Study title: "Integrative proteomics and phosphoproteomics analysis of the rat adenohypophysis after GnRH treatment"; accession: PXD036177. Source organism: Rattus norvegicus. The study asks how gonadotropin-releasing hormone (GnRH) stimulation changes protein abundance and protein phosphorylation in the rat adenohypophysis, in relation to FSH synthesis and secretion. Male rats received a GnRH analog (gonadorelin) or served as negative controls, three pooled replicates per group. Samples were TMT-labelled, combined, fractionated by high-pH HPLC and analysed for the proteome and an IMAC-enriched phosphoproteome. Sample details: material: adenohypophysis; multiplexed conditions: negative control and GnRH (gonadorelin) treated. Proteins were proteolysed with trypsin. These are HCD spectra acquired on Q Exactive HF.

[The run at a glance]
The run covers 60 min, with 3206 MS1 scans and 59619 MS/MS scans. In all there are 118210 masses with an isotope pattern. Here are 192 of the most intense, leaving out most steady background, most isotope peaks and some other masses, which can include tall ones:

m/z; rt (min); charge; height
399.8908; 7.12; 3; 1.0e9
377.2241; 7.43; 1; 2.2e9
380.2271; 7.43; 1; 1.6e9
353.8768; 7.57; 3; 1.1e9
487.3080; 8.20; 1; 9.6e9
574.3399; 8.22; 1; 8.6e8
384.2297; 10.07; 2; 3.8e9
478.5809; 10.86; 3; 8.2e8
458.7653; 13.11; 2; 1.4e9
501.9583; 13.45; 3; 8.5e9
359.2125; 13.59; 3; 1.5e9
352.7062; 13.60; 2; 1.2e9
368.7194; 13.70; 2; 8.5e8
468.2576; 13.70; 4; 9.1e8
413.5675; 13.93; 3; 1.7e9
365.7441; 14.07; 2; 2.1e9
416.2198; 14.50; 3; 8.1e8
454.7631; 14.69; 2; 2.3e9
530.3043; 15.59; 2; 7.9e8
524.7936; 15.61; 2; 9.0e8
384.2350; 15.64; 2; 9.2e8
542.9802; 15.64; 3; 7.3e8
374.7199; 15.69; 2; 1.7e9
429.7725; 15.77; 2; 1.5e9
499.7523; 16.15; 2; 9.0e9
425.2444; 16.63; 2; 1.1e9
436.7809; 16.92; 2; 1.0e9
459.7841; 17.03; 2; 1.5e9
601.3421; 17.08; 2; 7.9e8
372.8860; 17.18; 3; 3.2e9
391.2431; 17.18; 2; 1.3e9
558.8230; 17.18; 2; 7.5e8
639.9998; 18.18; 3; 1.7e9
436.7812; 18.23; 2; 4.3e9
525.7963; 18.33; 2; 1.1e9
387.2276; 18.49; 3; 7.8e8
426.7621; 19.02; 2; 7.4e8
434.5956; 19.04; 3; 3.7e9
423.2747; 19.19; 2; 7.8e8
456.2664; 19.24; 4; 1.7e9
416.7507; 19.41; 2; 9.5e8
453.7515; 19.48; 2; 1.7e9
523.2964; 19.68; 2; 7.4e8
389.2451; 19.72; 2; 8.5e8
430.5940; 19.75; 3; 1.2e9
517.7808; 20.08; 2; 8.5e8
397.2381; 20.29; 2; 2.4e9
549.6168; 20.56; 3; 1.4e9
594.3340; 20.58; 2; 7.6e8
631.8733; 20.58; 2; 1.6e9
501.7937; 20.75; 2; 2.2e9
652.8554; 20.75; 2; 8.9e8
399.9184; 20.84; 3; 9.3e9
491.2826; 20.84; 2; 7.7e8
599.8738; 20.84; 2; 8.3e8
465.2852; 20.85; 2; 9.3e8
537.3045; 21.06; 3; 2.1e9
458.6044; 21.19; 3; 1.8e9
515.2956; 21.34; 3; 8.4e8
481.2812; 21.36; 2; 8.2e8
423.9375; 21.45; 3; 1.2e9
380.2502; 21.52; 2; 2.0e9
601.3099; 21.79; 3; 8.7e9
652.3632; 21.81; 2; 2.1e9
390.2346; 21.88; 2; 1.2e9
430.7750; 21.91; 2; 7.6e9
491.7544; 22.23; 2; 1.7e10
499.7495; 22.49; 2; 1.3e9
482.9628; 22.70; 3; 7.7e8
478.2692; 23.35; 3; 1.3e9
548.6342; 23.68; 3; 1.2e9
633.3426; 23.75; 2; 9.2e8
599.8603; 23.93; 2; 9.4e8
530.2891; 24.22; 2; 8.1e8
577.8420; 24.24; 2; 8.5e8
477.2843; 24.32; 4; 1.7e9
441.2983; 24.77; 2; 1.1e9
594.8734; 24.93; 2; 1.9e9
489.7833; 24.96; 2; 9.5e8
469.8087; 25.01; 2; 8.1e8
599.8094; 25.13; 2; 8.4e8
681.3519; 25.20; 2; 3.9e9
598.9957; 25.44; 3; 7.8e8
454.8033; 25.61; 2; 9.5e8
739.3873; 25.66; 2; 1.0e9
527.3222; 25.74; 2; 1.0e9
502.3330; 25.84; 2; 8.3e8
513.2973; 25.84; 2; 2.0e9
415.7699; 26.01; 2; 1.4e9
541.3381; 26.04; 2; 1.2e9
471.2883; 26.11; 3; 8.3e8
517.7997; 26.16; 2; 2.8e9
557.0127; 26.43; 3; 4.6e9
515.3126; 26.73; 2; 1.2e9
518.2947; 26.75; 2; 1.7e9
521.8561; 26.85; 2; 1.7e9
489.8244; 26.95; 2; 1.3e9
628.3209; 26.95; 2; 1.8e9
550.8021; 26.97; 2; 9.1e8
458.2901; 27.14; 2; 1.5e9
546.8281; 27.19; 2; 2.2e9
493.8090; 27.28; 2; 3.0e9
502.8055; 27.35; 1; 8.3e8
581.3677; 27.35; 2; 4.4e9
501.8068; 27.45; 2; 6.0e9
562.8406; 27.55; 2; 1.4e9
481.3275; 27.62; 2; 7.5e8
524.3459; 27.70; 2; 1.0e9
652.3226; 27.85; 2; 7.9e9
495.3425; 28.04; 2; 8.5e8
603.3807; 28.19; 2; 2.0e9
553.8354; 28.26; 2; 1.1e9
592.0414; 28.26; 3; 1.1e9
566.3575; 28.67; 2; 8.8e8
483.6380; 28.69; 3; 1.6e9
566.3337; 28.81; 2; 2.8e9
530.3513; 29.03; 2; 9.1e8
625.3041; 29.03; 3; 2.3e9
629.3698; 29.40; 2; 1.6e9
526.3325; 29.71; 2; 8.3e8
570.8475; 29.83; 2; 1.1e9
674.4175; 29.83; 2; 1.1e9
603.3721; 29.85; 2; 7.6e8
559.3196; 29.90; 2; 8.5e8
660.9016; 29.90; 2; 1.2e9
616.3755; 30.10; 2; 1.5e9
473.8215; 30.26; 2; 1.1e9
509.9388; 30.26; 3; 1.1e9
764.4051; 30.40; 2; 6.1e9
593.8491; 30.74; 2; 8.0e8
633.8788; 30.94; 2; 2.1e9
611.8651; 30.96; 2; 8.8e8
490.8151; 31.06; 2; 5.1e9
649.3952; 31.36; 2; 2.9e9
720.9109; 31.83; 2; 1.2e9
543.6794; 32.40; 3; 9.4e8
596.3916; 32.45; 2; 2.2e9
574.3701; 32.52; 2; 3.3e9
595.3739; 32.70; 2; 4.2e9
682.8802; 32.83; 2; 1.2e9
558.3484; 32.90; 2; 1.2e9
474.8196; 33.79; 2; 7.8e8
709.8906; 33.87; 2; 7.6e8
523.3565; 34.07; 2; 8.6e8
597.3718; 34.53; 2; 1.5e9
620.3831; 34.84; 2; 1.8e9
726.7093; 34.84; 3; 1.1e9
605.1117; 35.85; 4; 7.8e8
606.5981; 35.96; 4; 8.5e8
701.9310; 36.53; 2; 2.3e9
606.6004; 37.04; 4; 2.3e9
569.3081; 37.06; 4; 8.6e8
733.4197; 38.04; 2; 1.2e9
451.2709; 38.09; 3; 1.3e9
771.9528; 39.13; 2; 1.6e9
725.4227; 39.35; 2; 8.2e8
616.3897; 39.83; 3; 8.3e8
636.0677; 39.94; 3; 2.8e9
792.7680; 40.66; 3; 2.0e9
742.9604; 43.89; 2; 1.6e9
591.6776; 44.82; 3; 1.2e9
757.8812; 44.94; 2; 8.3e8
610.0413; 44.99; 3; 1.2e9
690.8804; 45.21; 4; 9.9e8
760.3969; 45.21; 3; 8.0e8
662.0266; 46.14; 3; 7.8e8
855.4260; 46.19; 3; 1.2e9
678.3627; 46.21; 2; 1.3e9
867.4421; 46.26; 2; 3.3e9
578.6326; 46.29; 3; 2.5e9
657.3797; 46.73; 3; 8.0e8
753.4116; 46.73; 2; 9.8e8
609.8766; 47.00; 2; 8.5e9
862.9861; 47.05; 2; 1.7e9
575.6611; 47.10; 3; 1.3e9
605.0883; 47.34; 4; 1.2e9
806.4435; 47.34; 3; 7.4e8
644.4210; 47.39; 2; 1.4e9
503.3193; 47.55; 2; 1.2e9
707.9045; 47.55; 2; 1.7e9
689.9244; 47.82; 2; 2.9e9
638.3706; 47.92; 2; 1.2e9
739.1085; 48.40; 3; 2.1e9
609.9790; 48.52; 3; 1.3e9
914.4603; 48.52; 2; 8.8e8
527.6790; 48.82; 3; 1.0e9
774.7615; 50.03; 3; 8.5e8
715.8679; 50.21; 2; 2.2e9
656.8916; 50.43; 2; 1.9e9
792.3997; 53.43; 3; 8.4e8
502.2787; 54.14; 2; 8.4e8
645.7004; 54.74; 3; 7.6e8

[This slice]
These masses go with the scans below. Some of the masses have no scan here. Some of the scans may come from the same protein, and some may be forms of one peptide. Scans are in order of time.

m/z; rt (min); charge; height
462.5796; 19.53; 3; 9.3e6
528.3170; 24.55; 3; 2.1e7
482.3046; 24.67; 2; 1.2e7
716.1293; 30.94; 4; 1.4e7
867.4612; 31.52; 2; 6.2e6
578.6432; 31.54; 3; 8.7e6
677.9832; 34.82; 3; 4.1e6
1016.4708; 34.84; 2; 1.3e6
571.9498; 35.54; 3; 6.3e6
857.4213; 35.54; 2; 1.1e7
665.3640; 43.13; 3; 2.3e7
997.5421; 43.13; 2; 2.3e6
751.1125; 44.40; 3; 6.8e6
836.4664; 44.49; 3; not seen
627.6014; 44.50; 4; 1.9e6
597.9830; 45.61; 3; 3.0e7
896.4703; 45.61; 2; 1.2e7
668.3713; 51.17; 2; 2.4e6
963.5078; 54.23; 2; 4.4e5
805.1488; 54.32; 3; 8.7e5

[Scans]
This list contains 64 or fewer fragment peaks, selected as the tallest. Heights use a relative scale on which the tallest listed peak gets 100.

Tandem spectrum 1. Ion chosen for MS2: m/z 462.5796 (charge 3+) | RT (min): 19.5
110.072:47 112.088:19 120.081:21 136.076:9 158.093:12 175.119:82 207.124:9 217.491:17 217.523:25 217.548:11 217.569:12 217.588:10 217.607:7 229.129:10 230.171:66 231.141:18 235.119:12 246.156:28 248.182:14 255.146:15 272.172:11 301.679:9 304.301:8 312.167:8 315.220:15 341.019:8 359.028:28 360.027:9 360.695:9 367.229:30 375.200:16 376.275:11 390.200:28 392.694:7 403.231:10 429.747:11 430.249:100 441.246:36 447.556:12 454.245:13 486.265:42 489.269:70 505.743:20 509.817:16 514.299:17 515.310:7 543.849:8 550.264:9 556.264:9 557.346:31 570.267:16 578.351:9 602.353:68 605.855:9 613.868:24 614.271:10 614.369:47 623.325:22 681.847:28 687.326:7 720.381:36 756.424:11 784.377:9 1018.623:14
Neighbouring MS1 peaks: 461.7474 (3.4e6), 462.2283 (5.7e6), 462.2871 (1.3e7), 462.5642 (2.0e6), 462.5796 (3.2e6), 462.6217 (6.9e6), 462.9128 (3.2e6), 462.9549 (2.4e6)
Ion assignments:
175.12	y1 +R
403.23	y3 +VE
550.26	y4 +M[+15.9949]
687.33	y5 +H
784.38	y6 +P
392.69	y6(2+)
390.20	b1 +[+229.1629]-C[+57.0215]
489.27	b2 +V
602.35	b3 +L
158.09	y1-17
486.27	y4-64
623.33	y5-64
720.38	y6-64
360.70	y6-64(2+)
441.25	p-64(3+)
110.07	imm H
112.09	imm R-17
230.17	intact tag
Peptide call: [+229.1629]-C[+57.0215]VLPHM[+15.9949]VER (firm)
Protein: Dehydrogenase/reductase 7 (Dhrs7, D4A0T8)

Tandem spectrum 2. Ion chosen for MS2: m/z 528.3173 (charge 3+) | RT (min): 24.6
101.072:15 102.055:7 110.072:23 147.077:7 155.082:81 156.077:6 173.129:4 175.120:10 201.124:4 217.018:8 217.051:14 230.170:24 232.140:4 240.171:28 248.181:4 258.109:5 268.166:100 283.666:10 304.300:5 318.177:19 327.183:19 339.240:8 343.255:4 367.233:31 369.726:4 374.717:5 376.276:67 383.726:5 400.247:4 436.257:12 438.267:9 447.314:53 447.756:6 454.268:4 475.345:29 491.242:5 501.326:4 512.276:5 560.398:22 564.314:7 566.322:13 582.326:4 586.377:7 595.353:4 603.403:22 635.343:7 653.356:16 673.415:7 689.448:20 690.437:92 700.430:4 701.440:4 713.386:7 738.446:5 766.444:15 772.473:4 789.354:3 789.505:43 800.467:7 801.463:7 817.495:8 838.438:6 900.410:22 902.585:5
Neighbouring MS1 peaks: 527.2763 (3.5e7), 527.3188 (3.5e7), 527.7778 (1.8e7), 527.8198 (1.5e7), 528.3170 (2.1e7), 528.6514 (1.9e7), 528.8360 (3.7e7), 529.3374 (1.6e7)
Ion assignments:
376.28	y1 +K[+229.1629]
447.31	y2 +A
560.40	y3 +L
689.45	y4 +E
817.50	y5 +Q
367.23	b1 +[+229.1629]-H
438.27	b2 +A
566.32	b3 +Q
283.67	b3(2+)
653.36	b4 +S
327.18	b4(2+)
766.44	b5 +L
383.73	b5(2+)
447.76	b6(2+) +Q
512.28	b7(2+) +E
800.47	y5-17
400.25	y5-18(2+)
635.34	b4-18
318.18	b4-18(2+)
374.72	b5-18(2+)
339.24	a1
738.45	a5
101.07	imm Q
102.06	imm E
110.07	imm H
230.17	intact tag
Peptide call: [+229.1629]-HAQSLQELAK[+229.1629] (firm)
Protein: Laminin subunit alpha 3 (Lama3, A0A1B0GWM3)

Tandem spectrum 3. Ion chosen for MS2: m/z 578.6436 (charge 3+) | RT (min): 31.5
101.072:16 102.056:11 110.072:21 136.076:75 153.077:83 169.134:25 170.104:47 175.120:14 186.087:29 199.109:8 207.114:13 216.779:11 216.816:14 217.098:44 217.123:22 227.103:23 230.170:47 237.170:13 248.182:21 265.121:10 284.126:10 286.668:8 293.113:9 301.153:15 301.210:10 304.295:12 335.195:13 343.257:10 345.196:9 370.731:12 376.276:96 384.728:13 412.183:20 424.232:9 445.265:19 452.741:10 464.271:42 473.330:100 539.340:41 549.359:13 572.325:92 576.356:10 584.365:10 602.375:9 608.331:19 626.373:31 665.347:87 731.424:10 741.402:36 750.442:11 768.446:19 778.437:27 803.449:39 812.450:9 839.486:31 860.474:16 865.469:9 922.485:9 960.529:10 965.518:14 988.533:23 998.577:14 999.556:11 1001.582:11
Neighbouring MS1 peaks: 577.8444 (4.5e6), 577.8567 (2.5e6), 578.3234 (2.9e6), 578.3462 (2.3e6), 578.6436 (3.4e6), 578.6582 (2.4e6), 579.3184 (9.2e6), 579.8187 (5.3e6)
Ion assignments:
376.28	y1 +K[+229.1629]
539.34	y2 +Y
626.37	y3 +S
741.40	y4 +D
812.45	y5 +A
445.27	b3 +[+229.1629]-GSA
608.33	b4 +Y
665.35	b5 +G
778.44	b6 +L
865.47	b7 +S
922.49	b8 +G
750.44	a6
136.08	imm Y
230.17	intact tag
Peptide call: [+229.1629]-GSAYGLSGADSYK[+229.1629] (firm)
Protein: RNA-binding protein 5 (Rbm5, B2GV05)
Probable second peptide in the scan: [+229.1629]-DVQPVAYEEPK[+229.1629]/3 at m/z 578.32, with y2 473.33, b3 572.33, y3 602.38, b5 768.45, b6 839.49, y6 965.52

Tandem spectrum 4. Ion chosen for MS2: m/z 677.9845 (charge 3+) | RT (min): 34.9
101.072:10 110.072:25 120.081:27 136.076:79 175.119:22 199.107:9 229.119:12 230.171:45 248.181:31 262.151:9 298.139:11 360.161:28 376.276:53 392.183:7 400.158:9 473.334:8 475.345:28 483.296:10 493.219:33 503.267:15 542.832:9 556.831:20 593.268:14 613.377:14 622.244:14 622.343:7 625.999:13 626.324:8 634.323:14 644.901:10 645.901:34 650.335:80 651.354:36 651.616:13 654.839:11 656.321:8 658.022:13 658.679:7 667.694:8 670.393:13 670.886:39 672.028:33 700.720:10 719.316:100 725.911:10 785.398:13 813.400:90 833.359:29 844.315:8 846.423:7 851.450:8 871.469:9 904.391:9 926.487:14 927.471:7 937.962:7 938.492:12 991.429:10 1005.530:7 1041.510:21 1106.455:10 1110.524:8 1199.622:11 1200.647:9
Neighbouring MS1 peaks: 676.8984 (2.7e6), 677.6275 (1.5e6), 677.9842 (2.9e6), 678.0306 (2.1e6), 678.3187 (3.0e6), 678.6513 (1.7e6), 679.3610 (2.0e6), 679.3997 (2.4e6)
Ion assignments:
175.12	y1 +R
493.22	y4 +GC[+57.0215]T
719.32	y6 +PE
360.16	y6(2+)
833.36	y7 +N
904.39	y8 +A
991.43	y9 +S
1106.46	y10 +D
503.27	b3 +[+229.1629]-EGS
650.34	b4 +F
813.40	b5 +Y
926.49	b6 +L
1041.51	b7 +D
1110.52	b8-18
622.34	a4
229.12	int(LD)
392.18	int(YLD)
120.08	imm F
136.08	imm Y
230.17	intact tag
Peptide call: [+229.1629]-EGSFYLDSANPEGC[+57.0215]TR (firm)
Protein: Laminin subunit alpha 3 (Lama3, A0A1B0GWM3)

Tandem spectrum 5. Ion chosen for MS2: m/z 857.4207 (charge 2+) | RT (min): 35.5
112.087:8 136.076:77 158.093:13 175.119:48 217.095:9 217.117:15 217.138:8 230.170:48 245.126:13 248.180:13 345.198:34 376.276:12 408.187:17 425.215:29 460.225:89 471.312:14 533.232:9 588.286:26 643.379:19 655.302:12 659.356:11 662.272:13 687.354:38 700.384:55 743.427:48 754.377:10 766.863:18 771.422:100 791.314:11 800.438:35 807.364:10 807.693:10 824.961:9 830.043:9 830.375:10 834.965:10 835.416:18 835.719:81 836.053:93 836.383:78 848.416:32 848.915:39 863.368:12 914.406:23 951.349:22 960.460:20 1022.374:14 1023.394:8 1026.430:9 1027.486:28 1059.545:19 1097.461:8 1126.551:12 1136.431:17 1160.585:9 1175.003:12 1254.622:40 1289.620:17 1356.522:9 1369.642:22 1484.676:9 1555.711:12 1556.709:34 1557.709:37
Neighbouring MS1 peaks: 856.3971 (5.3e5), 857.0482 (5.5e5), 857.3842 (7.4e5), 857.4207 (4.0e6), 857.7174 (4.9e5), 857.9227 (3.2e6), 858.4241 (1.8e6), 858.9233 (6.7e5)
Ion assignments:
175.12	y1 +R
425.22	y3 +YS
655.30	y5 +TE
754.38	y6 +V
914.41	y7 +C[+57.0215]
1027.49	y8 +L
1126.55	y9 +V
1254.62	y10 +Q
1369.64	y11 +D
345.20	b1 +[+229.1629]-D
460.23	b2 +D
588.29	b3 +Q
687.35	b4 +V
800.44	b5 +L
960.46	b6 +C[+57.0215]
1059.55	b7 +V
1160.59	b8 +T
1289.62	b9 +E
158.09	y1-17
245.13	y2-17
408.19	y3-17
659.36	a4
848.42	p-18(2+)
848.92	p-17(2+)
112.09	imm R-17
136.08	imm Y
230.17	intact tag
Peptide call: [+229.1629]-DDQVLC[+57.0215]VTEYSR (firm)
Protein: Laminin subunit alpha 3 (Lama3, A0A1B0GWM3)

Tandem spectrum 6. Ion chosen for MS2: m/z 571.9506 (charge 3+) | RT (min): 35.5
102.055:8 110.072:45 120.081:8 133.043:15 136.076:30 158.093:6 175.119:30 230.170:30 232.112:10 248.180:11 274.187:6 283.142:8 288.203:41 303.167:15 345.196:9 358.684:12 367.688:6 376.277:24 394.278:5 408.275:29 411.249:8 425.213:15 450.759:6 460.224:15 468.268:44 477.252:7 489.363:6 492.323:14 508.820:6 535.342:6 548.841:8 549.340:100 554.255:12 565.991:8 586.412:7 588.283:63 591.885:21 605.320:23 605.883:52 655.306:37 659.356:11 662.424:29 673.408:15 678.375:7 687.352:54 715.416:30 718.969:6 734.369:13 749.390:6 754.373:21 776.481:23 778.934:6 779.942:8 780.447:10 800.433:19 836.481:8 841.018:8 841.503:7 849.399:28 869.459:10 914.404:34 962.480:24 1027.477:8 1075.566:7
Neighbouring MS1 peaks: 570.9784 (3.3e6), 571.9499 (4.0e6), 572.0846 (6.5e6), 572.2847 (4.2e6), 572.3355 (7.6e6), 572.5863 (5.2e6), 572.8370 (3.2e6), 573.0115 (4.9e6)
Same neutral mass as scan 5, in a different charge state and at about the same time. Shared peaks include that scan's b4, b5, y1, y3, y5, y6, y7 and y8.
Ion assignments:
175.12	y1 +R
425.21	y3 +YS
554.26	y4 +E
655.31	y5 +T
754.37	y6 +V
914.40	y7 +C[+57.0215]
1027.48	y8 +L
345.20	b1 +[+229.1629]-D
460.22	b2 +D
588.28	b3 +Q
687.35	b4 +V
800.43	b5 +L
158.09	y1-17
659.36	a4
102.06	imm E
133.04	imm C(cam)
136.08	imm Y
230.17	intact tag
Peptide call: [+229.1629]-DDQVLC[+57.0215]VTEYSR (firm)
Protein: Laminin subunit alpha 3 (Lama3, A0A1B0GWM3)

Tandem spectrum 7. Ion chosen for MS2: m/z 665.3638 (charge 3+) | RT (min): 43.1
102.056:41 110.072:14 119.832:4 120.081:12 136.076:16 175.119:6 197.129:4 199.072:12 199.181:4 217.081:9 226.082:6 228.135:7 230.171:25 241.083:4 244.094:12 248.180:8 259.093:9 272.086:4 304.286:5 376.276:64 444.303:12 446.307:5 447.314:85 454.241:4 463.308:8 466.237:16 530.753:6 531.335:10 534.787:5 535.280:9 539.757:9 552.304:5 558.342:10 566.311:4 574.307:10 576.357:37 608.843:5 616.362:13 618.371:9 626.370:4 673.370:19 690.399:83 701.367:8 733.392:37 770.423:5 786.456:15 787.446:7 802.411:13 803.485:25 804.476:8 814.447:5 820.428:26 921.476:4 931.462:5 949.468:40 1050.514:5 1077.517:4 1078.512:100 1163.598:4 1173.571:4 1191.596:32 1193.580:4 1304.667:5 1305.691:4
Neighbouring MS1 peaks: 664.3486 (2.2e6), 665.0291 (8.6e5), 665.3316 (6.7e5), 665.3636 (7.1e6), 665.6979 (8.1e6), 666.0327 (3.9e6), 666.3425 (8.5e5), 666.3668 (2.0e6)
Ion assignments:
376.28	y1 +K[+229.1629]
447.31	y2 +A
576.36	y3 +E
690.40	y4 +N
803.49	y5 +L
444.30	b2 +[+229.1629]-TL
531.34	b3 +S
618.37	b4 +S
733.39	b5 +D
820.43	b6 +S
949.47	b7 +E
1078.51	b8 +E
1191.60	b9 +L
558.34	y3-18
673.37	y4-17
786.46	y5-17
802.41	b6-18
931.46	b7-18
921.48	a7
1050.51	a8
1163.60	a9
199.07	int(SE-18)
217.08	int(SE)
226.08	int(NE-18)
228.14	int(LN)
241.08	int(EE-18)
244.09	int(NE)
259.09	int(EE)
102.06	imm E
230.17	intact tag
Peptide call: [+229.1629]-TLSSDSEELLNEAK[+229.1629] (firm)
Protein: Laminin subunit alpha 3 (Lama3, A0A1B0GWM3)

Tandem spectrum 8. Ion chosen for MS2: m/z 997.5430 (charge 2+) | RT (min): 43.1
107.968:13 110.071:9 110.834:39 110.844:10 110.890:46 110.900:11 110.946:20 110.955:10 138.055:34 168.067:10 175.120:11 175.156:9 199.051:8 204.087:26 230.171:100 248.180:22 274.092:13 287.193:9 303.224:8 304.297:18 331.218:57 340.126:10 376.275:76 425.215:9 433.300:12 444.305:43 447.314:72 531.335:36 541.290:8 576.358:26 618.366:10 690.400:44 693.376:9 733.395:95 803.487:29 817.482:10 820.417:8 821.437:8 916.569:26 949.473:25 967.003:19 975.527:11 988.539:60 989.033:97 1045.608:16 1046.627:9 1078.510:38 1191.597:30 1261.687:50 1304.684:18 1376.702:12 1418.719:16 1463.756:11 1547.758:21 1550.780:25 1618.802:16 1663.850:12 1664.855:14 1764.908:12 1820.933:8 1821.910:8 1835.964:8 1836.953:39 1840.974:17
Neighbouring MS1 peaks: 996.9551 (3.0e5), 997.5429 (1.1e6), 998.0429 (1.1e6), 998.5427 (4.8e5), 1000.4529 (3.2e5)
The same neutral mass as scan 7, in a different charge state and at about the same time. The peaks in common include that scan's b7, b8, b9, y1, y2, y3, y4 and y5.
Ion assignments:
376.28	y1 +K[+229.1629]
447.31	y2 +A
576.36	y3 +E
690.40	y4 +N
803.49	y5 +L
916.57	y6 +L
1045.61	y7 +E
1261.69	y9 +SE
1376.70	y10 +D
1463.76	y11 +S
1550.78	y12 +S
1663.85	y13 +L
331.22	b1 +[+229.1629]-T
444.31	b2 +L
531.34	b3 +S
618.37	b4 +S
733.40	b5 +D
820.42	b6 +S
949.47	b7 +E
1078.51	b8 +E
1191.60	b9 +L
1304.68	b10 +L
1418.72	b11 +N
1547.76	b12 +E
1618.80	b13 +A
303.22	a1
988.54	p-18(2+)
989.03	p-17(2+)
230.17	intact tag
1664.86	y13 isotope
Peptide call: [+229.1629]-TLSSDSEELLNEAK[+229.1629] (firm)
Protein: Laminin subunit alpha 3 (Lama3, A0A1B0GWM3)

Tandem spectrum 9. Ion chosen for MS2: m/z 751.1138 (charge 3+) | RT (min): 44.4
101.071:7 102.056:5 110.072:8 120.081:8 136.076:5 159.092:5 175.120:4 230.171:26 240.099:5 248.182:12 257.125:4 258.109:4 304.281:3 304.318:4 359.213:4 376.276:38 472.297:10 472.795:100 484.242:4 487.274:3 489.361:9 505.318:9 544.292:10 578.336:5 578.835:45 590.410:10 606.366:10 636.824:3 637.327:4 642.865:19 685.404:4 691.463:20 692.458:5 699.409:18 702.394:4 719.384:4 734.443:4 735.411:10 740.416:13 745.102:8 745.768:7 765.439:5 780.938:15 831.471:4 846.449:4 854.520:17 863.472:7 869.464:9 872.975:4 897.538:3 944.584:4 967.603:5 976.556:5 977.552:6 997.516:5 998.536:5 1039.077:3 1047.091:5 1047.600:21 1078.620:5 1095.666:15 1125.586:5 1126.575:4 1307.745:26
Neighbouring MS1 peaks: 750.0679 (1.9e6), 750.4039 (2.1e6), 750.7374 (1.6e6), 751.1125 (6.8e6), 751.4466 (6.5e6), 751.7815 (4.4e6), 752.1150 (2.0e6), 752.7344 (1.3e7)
Ion assignments:
376.28	y1 +K[+229.1629]
489.36	y2 +L
590.41	y3 +T
691.46	y4 +T
854.52	y5 +Y
967.60	y6 +L
1095.67	y7 +Q
1307.75	y9 +PD
359.21	b1 +[+229.1629]-E
472.30	b2 +L
944.58	b4 +K[+229.1629]D
472.80	b4(2+)
578.84	b6(2+) +PD
642.87	b7(2+) +Q
699.41	b8(2+) +L
780.94	b9(2+) +Y
831.47	b10(2+) +T
872.98	b11-18(2+)
745.10	p-18(3+)
101.07	imm Q
102.06	imm E
136.08	imm Y
230.17	intact tag
Peptide call: [+229.1629]-ELK[+229.1629]DPDQLYTTLK[+229.1629] (firm)
Protein: Histone acetyltransferase (Kat2a, D4ACX5)
Probable second peptide in the scan: [+229.1629]-ADAGPVEQQFLQETEK[+229.1629]/3 at m/z 750.07, with b3 487.27, y2 505.32, b4 544.29, y3 606.37, y4 735.41, b6 740.42, y5 863.47, b7 869.46, y6 976.56, b8 997.52

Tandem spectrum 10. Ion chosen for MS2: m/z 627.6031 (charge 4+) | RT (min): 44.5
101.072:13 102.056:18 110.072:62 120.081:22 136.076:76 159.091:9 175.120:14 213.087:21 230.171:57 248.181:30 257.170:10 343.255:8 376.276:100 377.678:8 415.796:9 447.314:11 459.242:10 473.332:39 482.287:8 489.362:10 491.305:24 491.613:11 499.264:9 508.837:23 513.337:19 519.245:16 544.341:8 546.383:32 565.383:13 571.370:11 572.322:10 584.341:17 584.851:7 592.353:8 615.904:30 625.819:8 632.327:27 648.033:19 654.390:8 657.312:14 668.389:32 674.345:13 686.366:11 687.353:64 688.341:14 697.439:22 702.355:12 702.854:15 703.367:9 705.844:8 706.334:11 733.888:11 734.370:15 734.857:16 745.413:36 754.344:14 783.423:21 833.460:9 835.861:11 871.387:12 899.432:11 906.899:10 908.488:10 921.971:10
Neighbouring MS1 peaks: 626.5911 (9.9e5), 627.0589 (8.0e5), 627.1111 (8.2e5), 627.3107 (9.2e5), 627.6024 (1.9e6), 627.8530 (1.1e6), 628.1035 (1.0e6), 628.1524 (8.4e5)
Ion assignments:
376.28	y1 +K[+229.1629]
473.33	y2 +P
415.80	y3(2+) +K[+229.1629]
508.84	y4(2+) +W
565.38	y5(2+) +L
615.90	y6(2+) +T
697.44	y7(2+) +Y
459.24	b2 +[+229.1629]-N[+0.9840]N
572.32	b3 +L
687.35	b4 +D
899.43	b6 +PD
101.07	imm Q
136.08	imm Y
159.09	imm W
230.17	intact tag
Peptide call: [+229.1629]-N[+0.9840]NLDPDSQYTLWK[+229.1629]PK[+229.1629] (fair); or [+229.1629]-NN[+0.9840]LDPDSQYTLWK[+229.1629]PK[+229.1629] (speculative)
Protein: Dehydrogenase/reductase 7 (Dhrs7, D4A0T8)

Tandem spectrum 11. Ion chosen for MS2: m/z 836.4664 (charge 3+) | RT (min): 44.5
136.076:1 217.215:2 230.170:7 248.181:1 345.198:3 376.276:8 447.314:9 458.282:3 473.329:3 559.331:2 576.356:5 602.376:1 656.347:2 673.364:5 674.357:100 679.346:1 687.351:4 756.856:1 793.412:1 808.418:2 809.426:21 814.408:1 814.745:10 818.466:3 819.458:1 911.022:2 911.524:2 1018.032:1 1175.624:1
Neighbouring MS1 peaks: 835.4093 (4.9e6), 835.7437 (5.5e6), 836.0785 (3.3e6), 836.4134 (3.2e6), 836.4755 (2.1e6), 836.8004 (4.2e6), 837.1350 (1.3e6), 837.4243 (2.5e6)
Ion assignments:
376.28	y1 +K[+229.1629]
473.33	y2 +P
911.02	y11(2+)
345.20	b1 +[+229.1629]-N[+0.9840]
687.35	b4 +NLD
1018.03	b13(2+)
136.08	imm Y
230.17	intact tag
911.52	y11(2+) isotope
Peptide call: [+229.1629]-N[+0.9840]NLDPDSQYTLWK[+229.1629]PK[+229.1629] (fair)
Protein: Dehydrogenase/reductase 7 (Dhrs7, D4A0T8), if the peptide is right

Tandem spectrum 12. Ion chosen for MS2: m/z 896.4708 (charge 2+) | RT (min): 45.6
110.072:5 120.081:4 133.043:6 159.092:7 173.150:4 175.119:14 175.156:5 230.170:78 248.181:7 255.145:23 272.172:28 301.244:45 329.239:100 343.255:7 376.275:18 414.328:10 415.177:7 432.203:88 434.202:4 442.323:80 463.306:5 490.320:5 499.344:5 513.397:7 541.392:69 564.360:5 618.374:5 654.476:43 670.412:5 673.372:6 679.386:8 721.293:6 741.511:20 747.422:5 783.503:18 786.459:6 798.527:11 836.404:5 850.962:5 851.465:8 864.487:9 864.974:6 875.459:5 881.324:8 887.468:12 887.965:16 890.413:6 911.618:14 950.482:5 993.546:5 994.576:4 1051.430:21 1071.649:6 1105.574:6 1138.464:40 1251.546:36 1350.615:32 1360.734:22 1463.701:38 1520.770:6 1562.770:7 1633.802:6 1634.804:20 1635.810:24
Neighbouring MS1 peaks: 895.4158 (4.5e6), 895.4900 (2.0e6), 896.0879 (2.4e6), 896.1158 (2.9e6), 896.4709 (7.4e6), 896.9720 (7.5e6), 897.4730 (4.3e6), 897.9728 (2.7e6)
Ion assignments:
175.12	y1 +R
272.17	y2 +P
432.20	y3 +C[+57.0215]
721.29	y6 +SSD
881.32	y7 +C[+57.0215]
1051.43	y9 +GL
1138.46	y10 +S
1251.55	y11 +L
1350.62	y12 +V
1463.70	y13 +I
329.24	b1 +[+229.1629]-V
442.32	b2 +I
541.39	b3 +V
654.48	b4 +L
741.51	b5 +S
798.53	b6 +G
911.62	b7 +L
1071.65	b8 +C[+57.0215]
1360.73	b11 +SSD
1520.77	b12 +C[+57.0215]
255.15	y2-17
415.18	y3-17
301.24	a1
414.33	a2
513.40	a3
887.47	p-18(2+)
133.04	imm C(cam)
230.17	intact tag
887.97	p-18(2+) isotope
Peptide call: [+229.1629]-VIVLSGLC[+57.0215]SSDC[+57.0215]PR (firm)
Protein: T-cell immunomodulatory protein (Itfg1, Q8R4E1)

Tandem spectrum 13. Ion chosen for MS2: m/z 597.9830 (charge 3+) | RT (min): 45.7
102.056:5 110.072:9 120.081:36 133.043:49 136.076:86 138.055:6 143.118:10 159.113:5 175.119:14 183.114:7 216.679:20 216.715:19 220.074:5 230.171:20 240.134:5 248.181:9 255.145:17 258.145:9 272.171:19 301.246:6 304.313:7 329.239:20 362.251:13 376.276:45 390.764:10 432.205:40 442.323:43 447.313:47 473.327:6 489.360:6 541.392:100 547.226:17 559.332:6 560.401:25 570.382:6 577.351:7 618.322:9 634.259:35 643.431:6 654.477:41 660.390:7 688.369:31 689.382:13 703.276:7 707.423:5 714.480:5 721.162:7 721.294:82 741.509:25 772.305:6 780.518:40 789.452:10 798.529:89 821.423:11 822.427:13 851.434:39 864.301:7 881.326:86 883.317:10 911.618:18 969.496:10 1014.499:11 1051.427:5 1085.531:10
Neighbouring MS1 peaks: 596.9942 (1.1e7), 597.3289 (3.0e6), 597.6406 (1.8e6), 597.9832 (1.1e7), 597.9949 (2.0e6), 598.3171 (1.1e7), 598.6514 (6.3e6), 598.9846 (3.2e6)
The same neutral mass as scan 12, at another charge and at about the same time. Shared peaks include that scan's b6, b7, y1, y2, y3, y6, y7 and y9.
Ion assignments:
175.12	y1 +R
272.17	y2 +P
432.21	y3 +C[+57.0215]
547.23	y4 +D
634.26	y5 +S
721.29	y6 +S
881.33	y7 +C[+57.0215]
1051.43	y9 +GL
329.24	b1 +[+229.1629]-V
442.32	b2 +I
541.39	b3 +V
654.48	b4 +L
741.51	b5 +S
798.53	b6 +G
911.62	b7 +L
255.15	y2-17
703.28	y6-18
864.30	y7-17
780.52	b6-18
301.25	a1
240.13	int(LSG-18)
258.15	int(LSG)
133.04	imm C(cam)
230.17	intact tag
Peptide call: [+229.1629]-VIVLSGLC[+57.0215]SSDC[+57.0215]PR (firm)
Protein: T-cell immunomodulatory protein (Itfg1, Q8R4E1)

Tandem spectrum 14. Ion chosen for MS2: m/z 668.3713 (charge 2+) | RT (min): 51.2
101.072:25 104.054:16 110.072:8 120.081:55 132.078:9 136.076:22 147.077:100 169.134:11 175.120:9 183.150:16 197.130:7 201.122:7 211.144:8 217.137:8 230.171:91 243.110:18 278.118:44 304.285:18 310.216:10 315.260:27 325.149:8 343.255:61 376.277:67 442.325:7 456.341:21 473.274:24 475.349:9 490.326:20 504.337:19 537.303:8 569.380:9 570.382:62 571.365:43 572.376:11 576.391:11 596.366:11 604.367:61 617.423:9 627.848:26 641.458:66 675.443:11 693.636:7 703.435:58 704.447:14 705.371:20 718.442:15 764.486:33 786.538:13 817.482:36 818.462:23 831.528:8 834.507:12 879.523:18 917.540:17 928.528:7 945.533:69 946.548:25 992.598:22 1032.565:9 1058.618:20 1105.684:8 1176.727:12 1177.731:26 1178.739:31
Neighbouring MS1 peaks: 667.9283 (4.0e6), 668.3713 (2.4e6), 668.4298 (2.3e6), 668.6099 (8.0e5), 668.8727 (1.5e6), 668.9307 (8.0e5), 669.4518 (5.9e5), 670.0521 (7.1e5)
Ion assignments:
147.08	y1 +Q
278.12	y2 +M
343.26	b1 +[+229.1629]-I
490.33	b2 +F
604.37	b3 +N
703.44	b4 +V
817.48	b5 +N
945.53	b6 +Q
1058.62	b7 +L
315.26	a1
675.44	a4
917.54	a6
101.07	imm Q
104.05	imm M
120.08	imm F
230.17	intact tag
Peptide call: [+229.1629]-IFNVNQLMQ (firm)
Protein: Laminin subunit alpha 3 (Lama3, A0A1B0GWM3)

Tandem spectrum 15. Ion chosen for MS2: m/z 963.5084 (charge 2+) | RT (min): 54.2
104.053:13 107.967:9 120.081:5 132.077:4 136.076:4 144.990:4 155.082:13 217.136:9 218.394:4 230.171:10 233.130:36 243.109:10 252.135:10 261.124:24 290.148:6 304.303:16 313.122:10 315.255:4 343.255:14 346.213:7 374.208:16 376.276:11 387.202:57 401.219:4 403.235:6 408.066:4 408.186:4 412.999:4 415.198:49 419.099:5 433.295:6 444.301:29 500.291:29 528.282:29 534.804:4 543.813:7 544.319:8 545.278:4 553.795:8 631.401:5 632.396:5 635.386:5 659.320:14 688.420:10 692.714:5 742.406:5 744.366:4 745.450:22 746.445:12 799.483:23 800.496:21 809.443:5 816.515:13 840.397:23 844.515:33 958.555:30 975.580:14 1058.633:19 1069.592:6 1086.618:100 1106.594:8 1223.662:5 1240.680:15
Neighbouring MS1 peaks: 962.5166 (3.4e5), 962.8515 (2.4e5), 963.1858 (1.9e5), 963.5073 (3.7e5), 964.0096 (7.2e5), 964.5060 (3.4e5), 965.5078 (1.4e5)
Ion assignments:
313.12	y2 +MY
840.40	y7
343.26	b1 +[+229.1629]-I
444.30	b2 +T
688.42	b4 +PF
745.45	b5 +G
844.52	b6 +V
958.56	b7 +N
1086.62	b8 +Q
1240.68	b10 +PG
1069.59	b8-17
1223.66	b10-17
315.26	a1
816.52	a6
252.14	int(PGP)
374.21	int(PYI)
401.22	int(PFGV)
415.20	int(PGPY)
528.28	int(PGPYI)
659.32	int(PGPYIM)
104.05	imm M
120.08	imm F
136.08	imm Y
230.17	intact tag
Peptide call: [+229.1629]-ITPFGVNQPGPYIMY (firm)
Protein: T-cell immunomodulatory protein (Itfg1, Q8R4E1)

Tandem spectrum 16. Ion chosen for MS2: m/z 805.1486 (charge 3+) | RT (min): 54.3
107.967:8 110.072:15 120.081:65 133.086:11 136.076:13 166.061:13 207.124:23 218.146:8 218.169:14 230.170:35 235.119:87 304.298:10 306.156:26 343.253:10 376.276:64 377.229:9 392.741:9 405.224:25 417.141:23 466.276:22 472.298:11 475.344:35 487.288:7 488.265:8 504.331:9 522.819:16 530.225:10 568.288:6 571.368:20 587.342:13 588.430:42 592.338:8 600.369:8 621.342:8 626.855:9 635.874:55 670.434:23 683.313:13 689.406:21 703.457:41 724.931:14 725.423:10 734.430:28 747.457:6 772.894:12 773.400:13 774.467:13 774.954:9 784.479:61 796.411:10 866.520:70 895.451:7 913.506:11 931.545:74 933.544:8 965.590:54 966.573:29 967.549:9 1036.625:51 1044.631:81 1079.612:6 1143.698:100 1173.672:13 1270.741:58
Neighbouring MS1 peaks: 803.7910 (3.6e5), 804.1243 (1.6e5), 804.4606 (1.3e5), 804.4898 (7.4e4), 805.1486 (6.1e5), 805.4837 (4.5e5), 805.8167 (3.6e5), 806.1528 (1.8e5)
Ion assignments:
376.28	y1 +K[+229.1629]
475.34	y2 +V
588.43	y3 +I
703.46	y4 +D
866.52	y5 +Y
965.59	y6 +V
1036.63	y7 +A
587.34	y8(2+) +H
1270.74	y9 +P
635.87	y9(2+)
343.25	b1 +[+229.1629]-I
472.30	b2 +E
571.37	b3 +V
670.43	b4 +V
784.48	b5 +N
931.55	b6 +F
1044.63	b7 +L
1143.70	b8 +V
689.41	b10(2+) +PH
724.93	b11(2+) +A
774.47	b12(2+) +V
913.51	b14(2+) +YD
207.12	int(PH-28)
235.12	int(PH)
306.16	int(PHA)
405.22	int(VPHA)
568.29	int(PHAVY)
683.31	int(PHAVYD)
110.07	imm H
120.08	imm F
136.08	imm Y
230.17	intact tag
Peptide call: [+229.1629]-IEVVNFLVPHAVYDIVK[+229.1629] (firm)
Protein: Erlin-2 (Erlin2, B5DEH2)

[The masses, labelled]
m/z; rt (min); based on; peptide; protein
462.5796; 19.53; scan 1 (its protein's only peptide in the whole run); [+229.1629]-C[+57.0215]VLPHM[+15.9949]VER; Dhrs7 (rests on one peptide)
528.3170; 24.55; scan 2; [+229.1629]-HAQSLQELAK[+229.1629]; Lama3
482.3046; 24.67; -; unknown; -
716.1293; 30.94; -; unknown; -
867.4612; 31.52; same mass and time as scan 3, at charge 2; [+229.1629]-GSAYGLSGADSYK[+229.1629]; Rbm5
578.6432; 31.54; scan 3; [+229.1629]-GSAYGLSGADSYK[+229.1629]; Rbm5
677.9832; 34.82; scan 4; [+229.1629]-EGSFYLDSANPEGC[+57.0215]TR; Lama3
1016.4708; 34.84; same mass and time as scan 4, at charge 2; [+229.1629]-EGSFYLDSANPEGC[+57.0215]TR; Lama3
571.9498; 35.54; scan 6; [+229.1629]-DDQVLC[+57.0215]VTEYSR; Lama3
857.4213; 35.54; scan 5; [+229.1629]-DDQVLC[+57.0215]VTEYSR; Lama3
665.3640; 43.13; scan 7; [+229.1629]-TLSSDSEELLNEAK[+229.1629]; Lama3
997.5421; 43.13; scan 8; [+229.1629]-TLSSDSEELLNEAK[+229.1629]; Lama3
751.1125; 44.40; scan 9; [+229.1629]-ELK[+229.1629]DPDQLYTTLK[+229.1629]; Kat2a
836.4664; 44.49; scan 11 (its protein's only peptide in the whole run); [+229.1629]-N[+0.9840]NLDPDSQYTLWK[+229.1629]PK[+229.1629] (uncertain); Dhrs7, if the peptide is right (rests on one peptide)
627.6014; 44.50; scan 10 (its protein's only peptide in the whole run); [+229.1629]-N[+0.9840]NLDPDSQYTLWK[+229.1629]PK[+229.1629] (site uncertain); Dhrs7 (rests on one peptide)
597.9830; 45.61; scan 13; [+229.1629]-VIVLSGLC[+57.0215]SSDC[+57.0215]PR; Itfg1
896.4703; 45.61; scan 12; [+229.1629]-VIVLSGLC[+57.0215]SSDC[+57.0215]PR; Itfg1
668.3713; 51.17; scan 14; [+229.1629]-IFNVNQLMQ; Lama3
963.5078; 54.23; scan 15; [+229.1629]-ITPFGVNQPGPYIMY; Itfg1
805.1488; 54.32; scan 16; [+229.1629]-IEVVNFLVPHAVYDIVK[+229.1629]; Erlin2

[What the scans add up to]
- Scans 1 and 10: 2 peptides of Dehydrogenase/reductase 7 (Dhrs7, D4A0T8). These scans cover residues 172-180 and 322-336 of its 338 residues. Scan 11 may belong here too.
- Scans 2, 4, 5, 6, 7, 8 and 14: 5 peptides of Laminin subunit alpha 3 (Lama3, A0A1B0GWM3). These scans cover residues 205-216, 1439-1454, 2144-2153, 2217-2230 and 2948-2956 of its 3333 residues.
- Scans 12, 13 and 15: 2 peptides of T-cell immunomodulatory protein (Itfg1, Q8R4E1). These scans cover residues 440-453 and 455-469 of its 610 residues.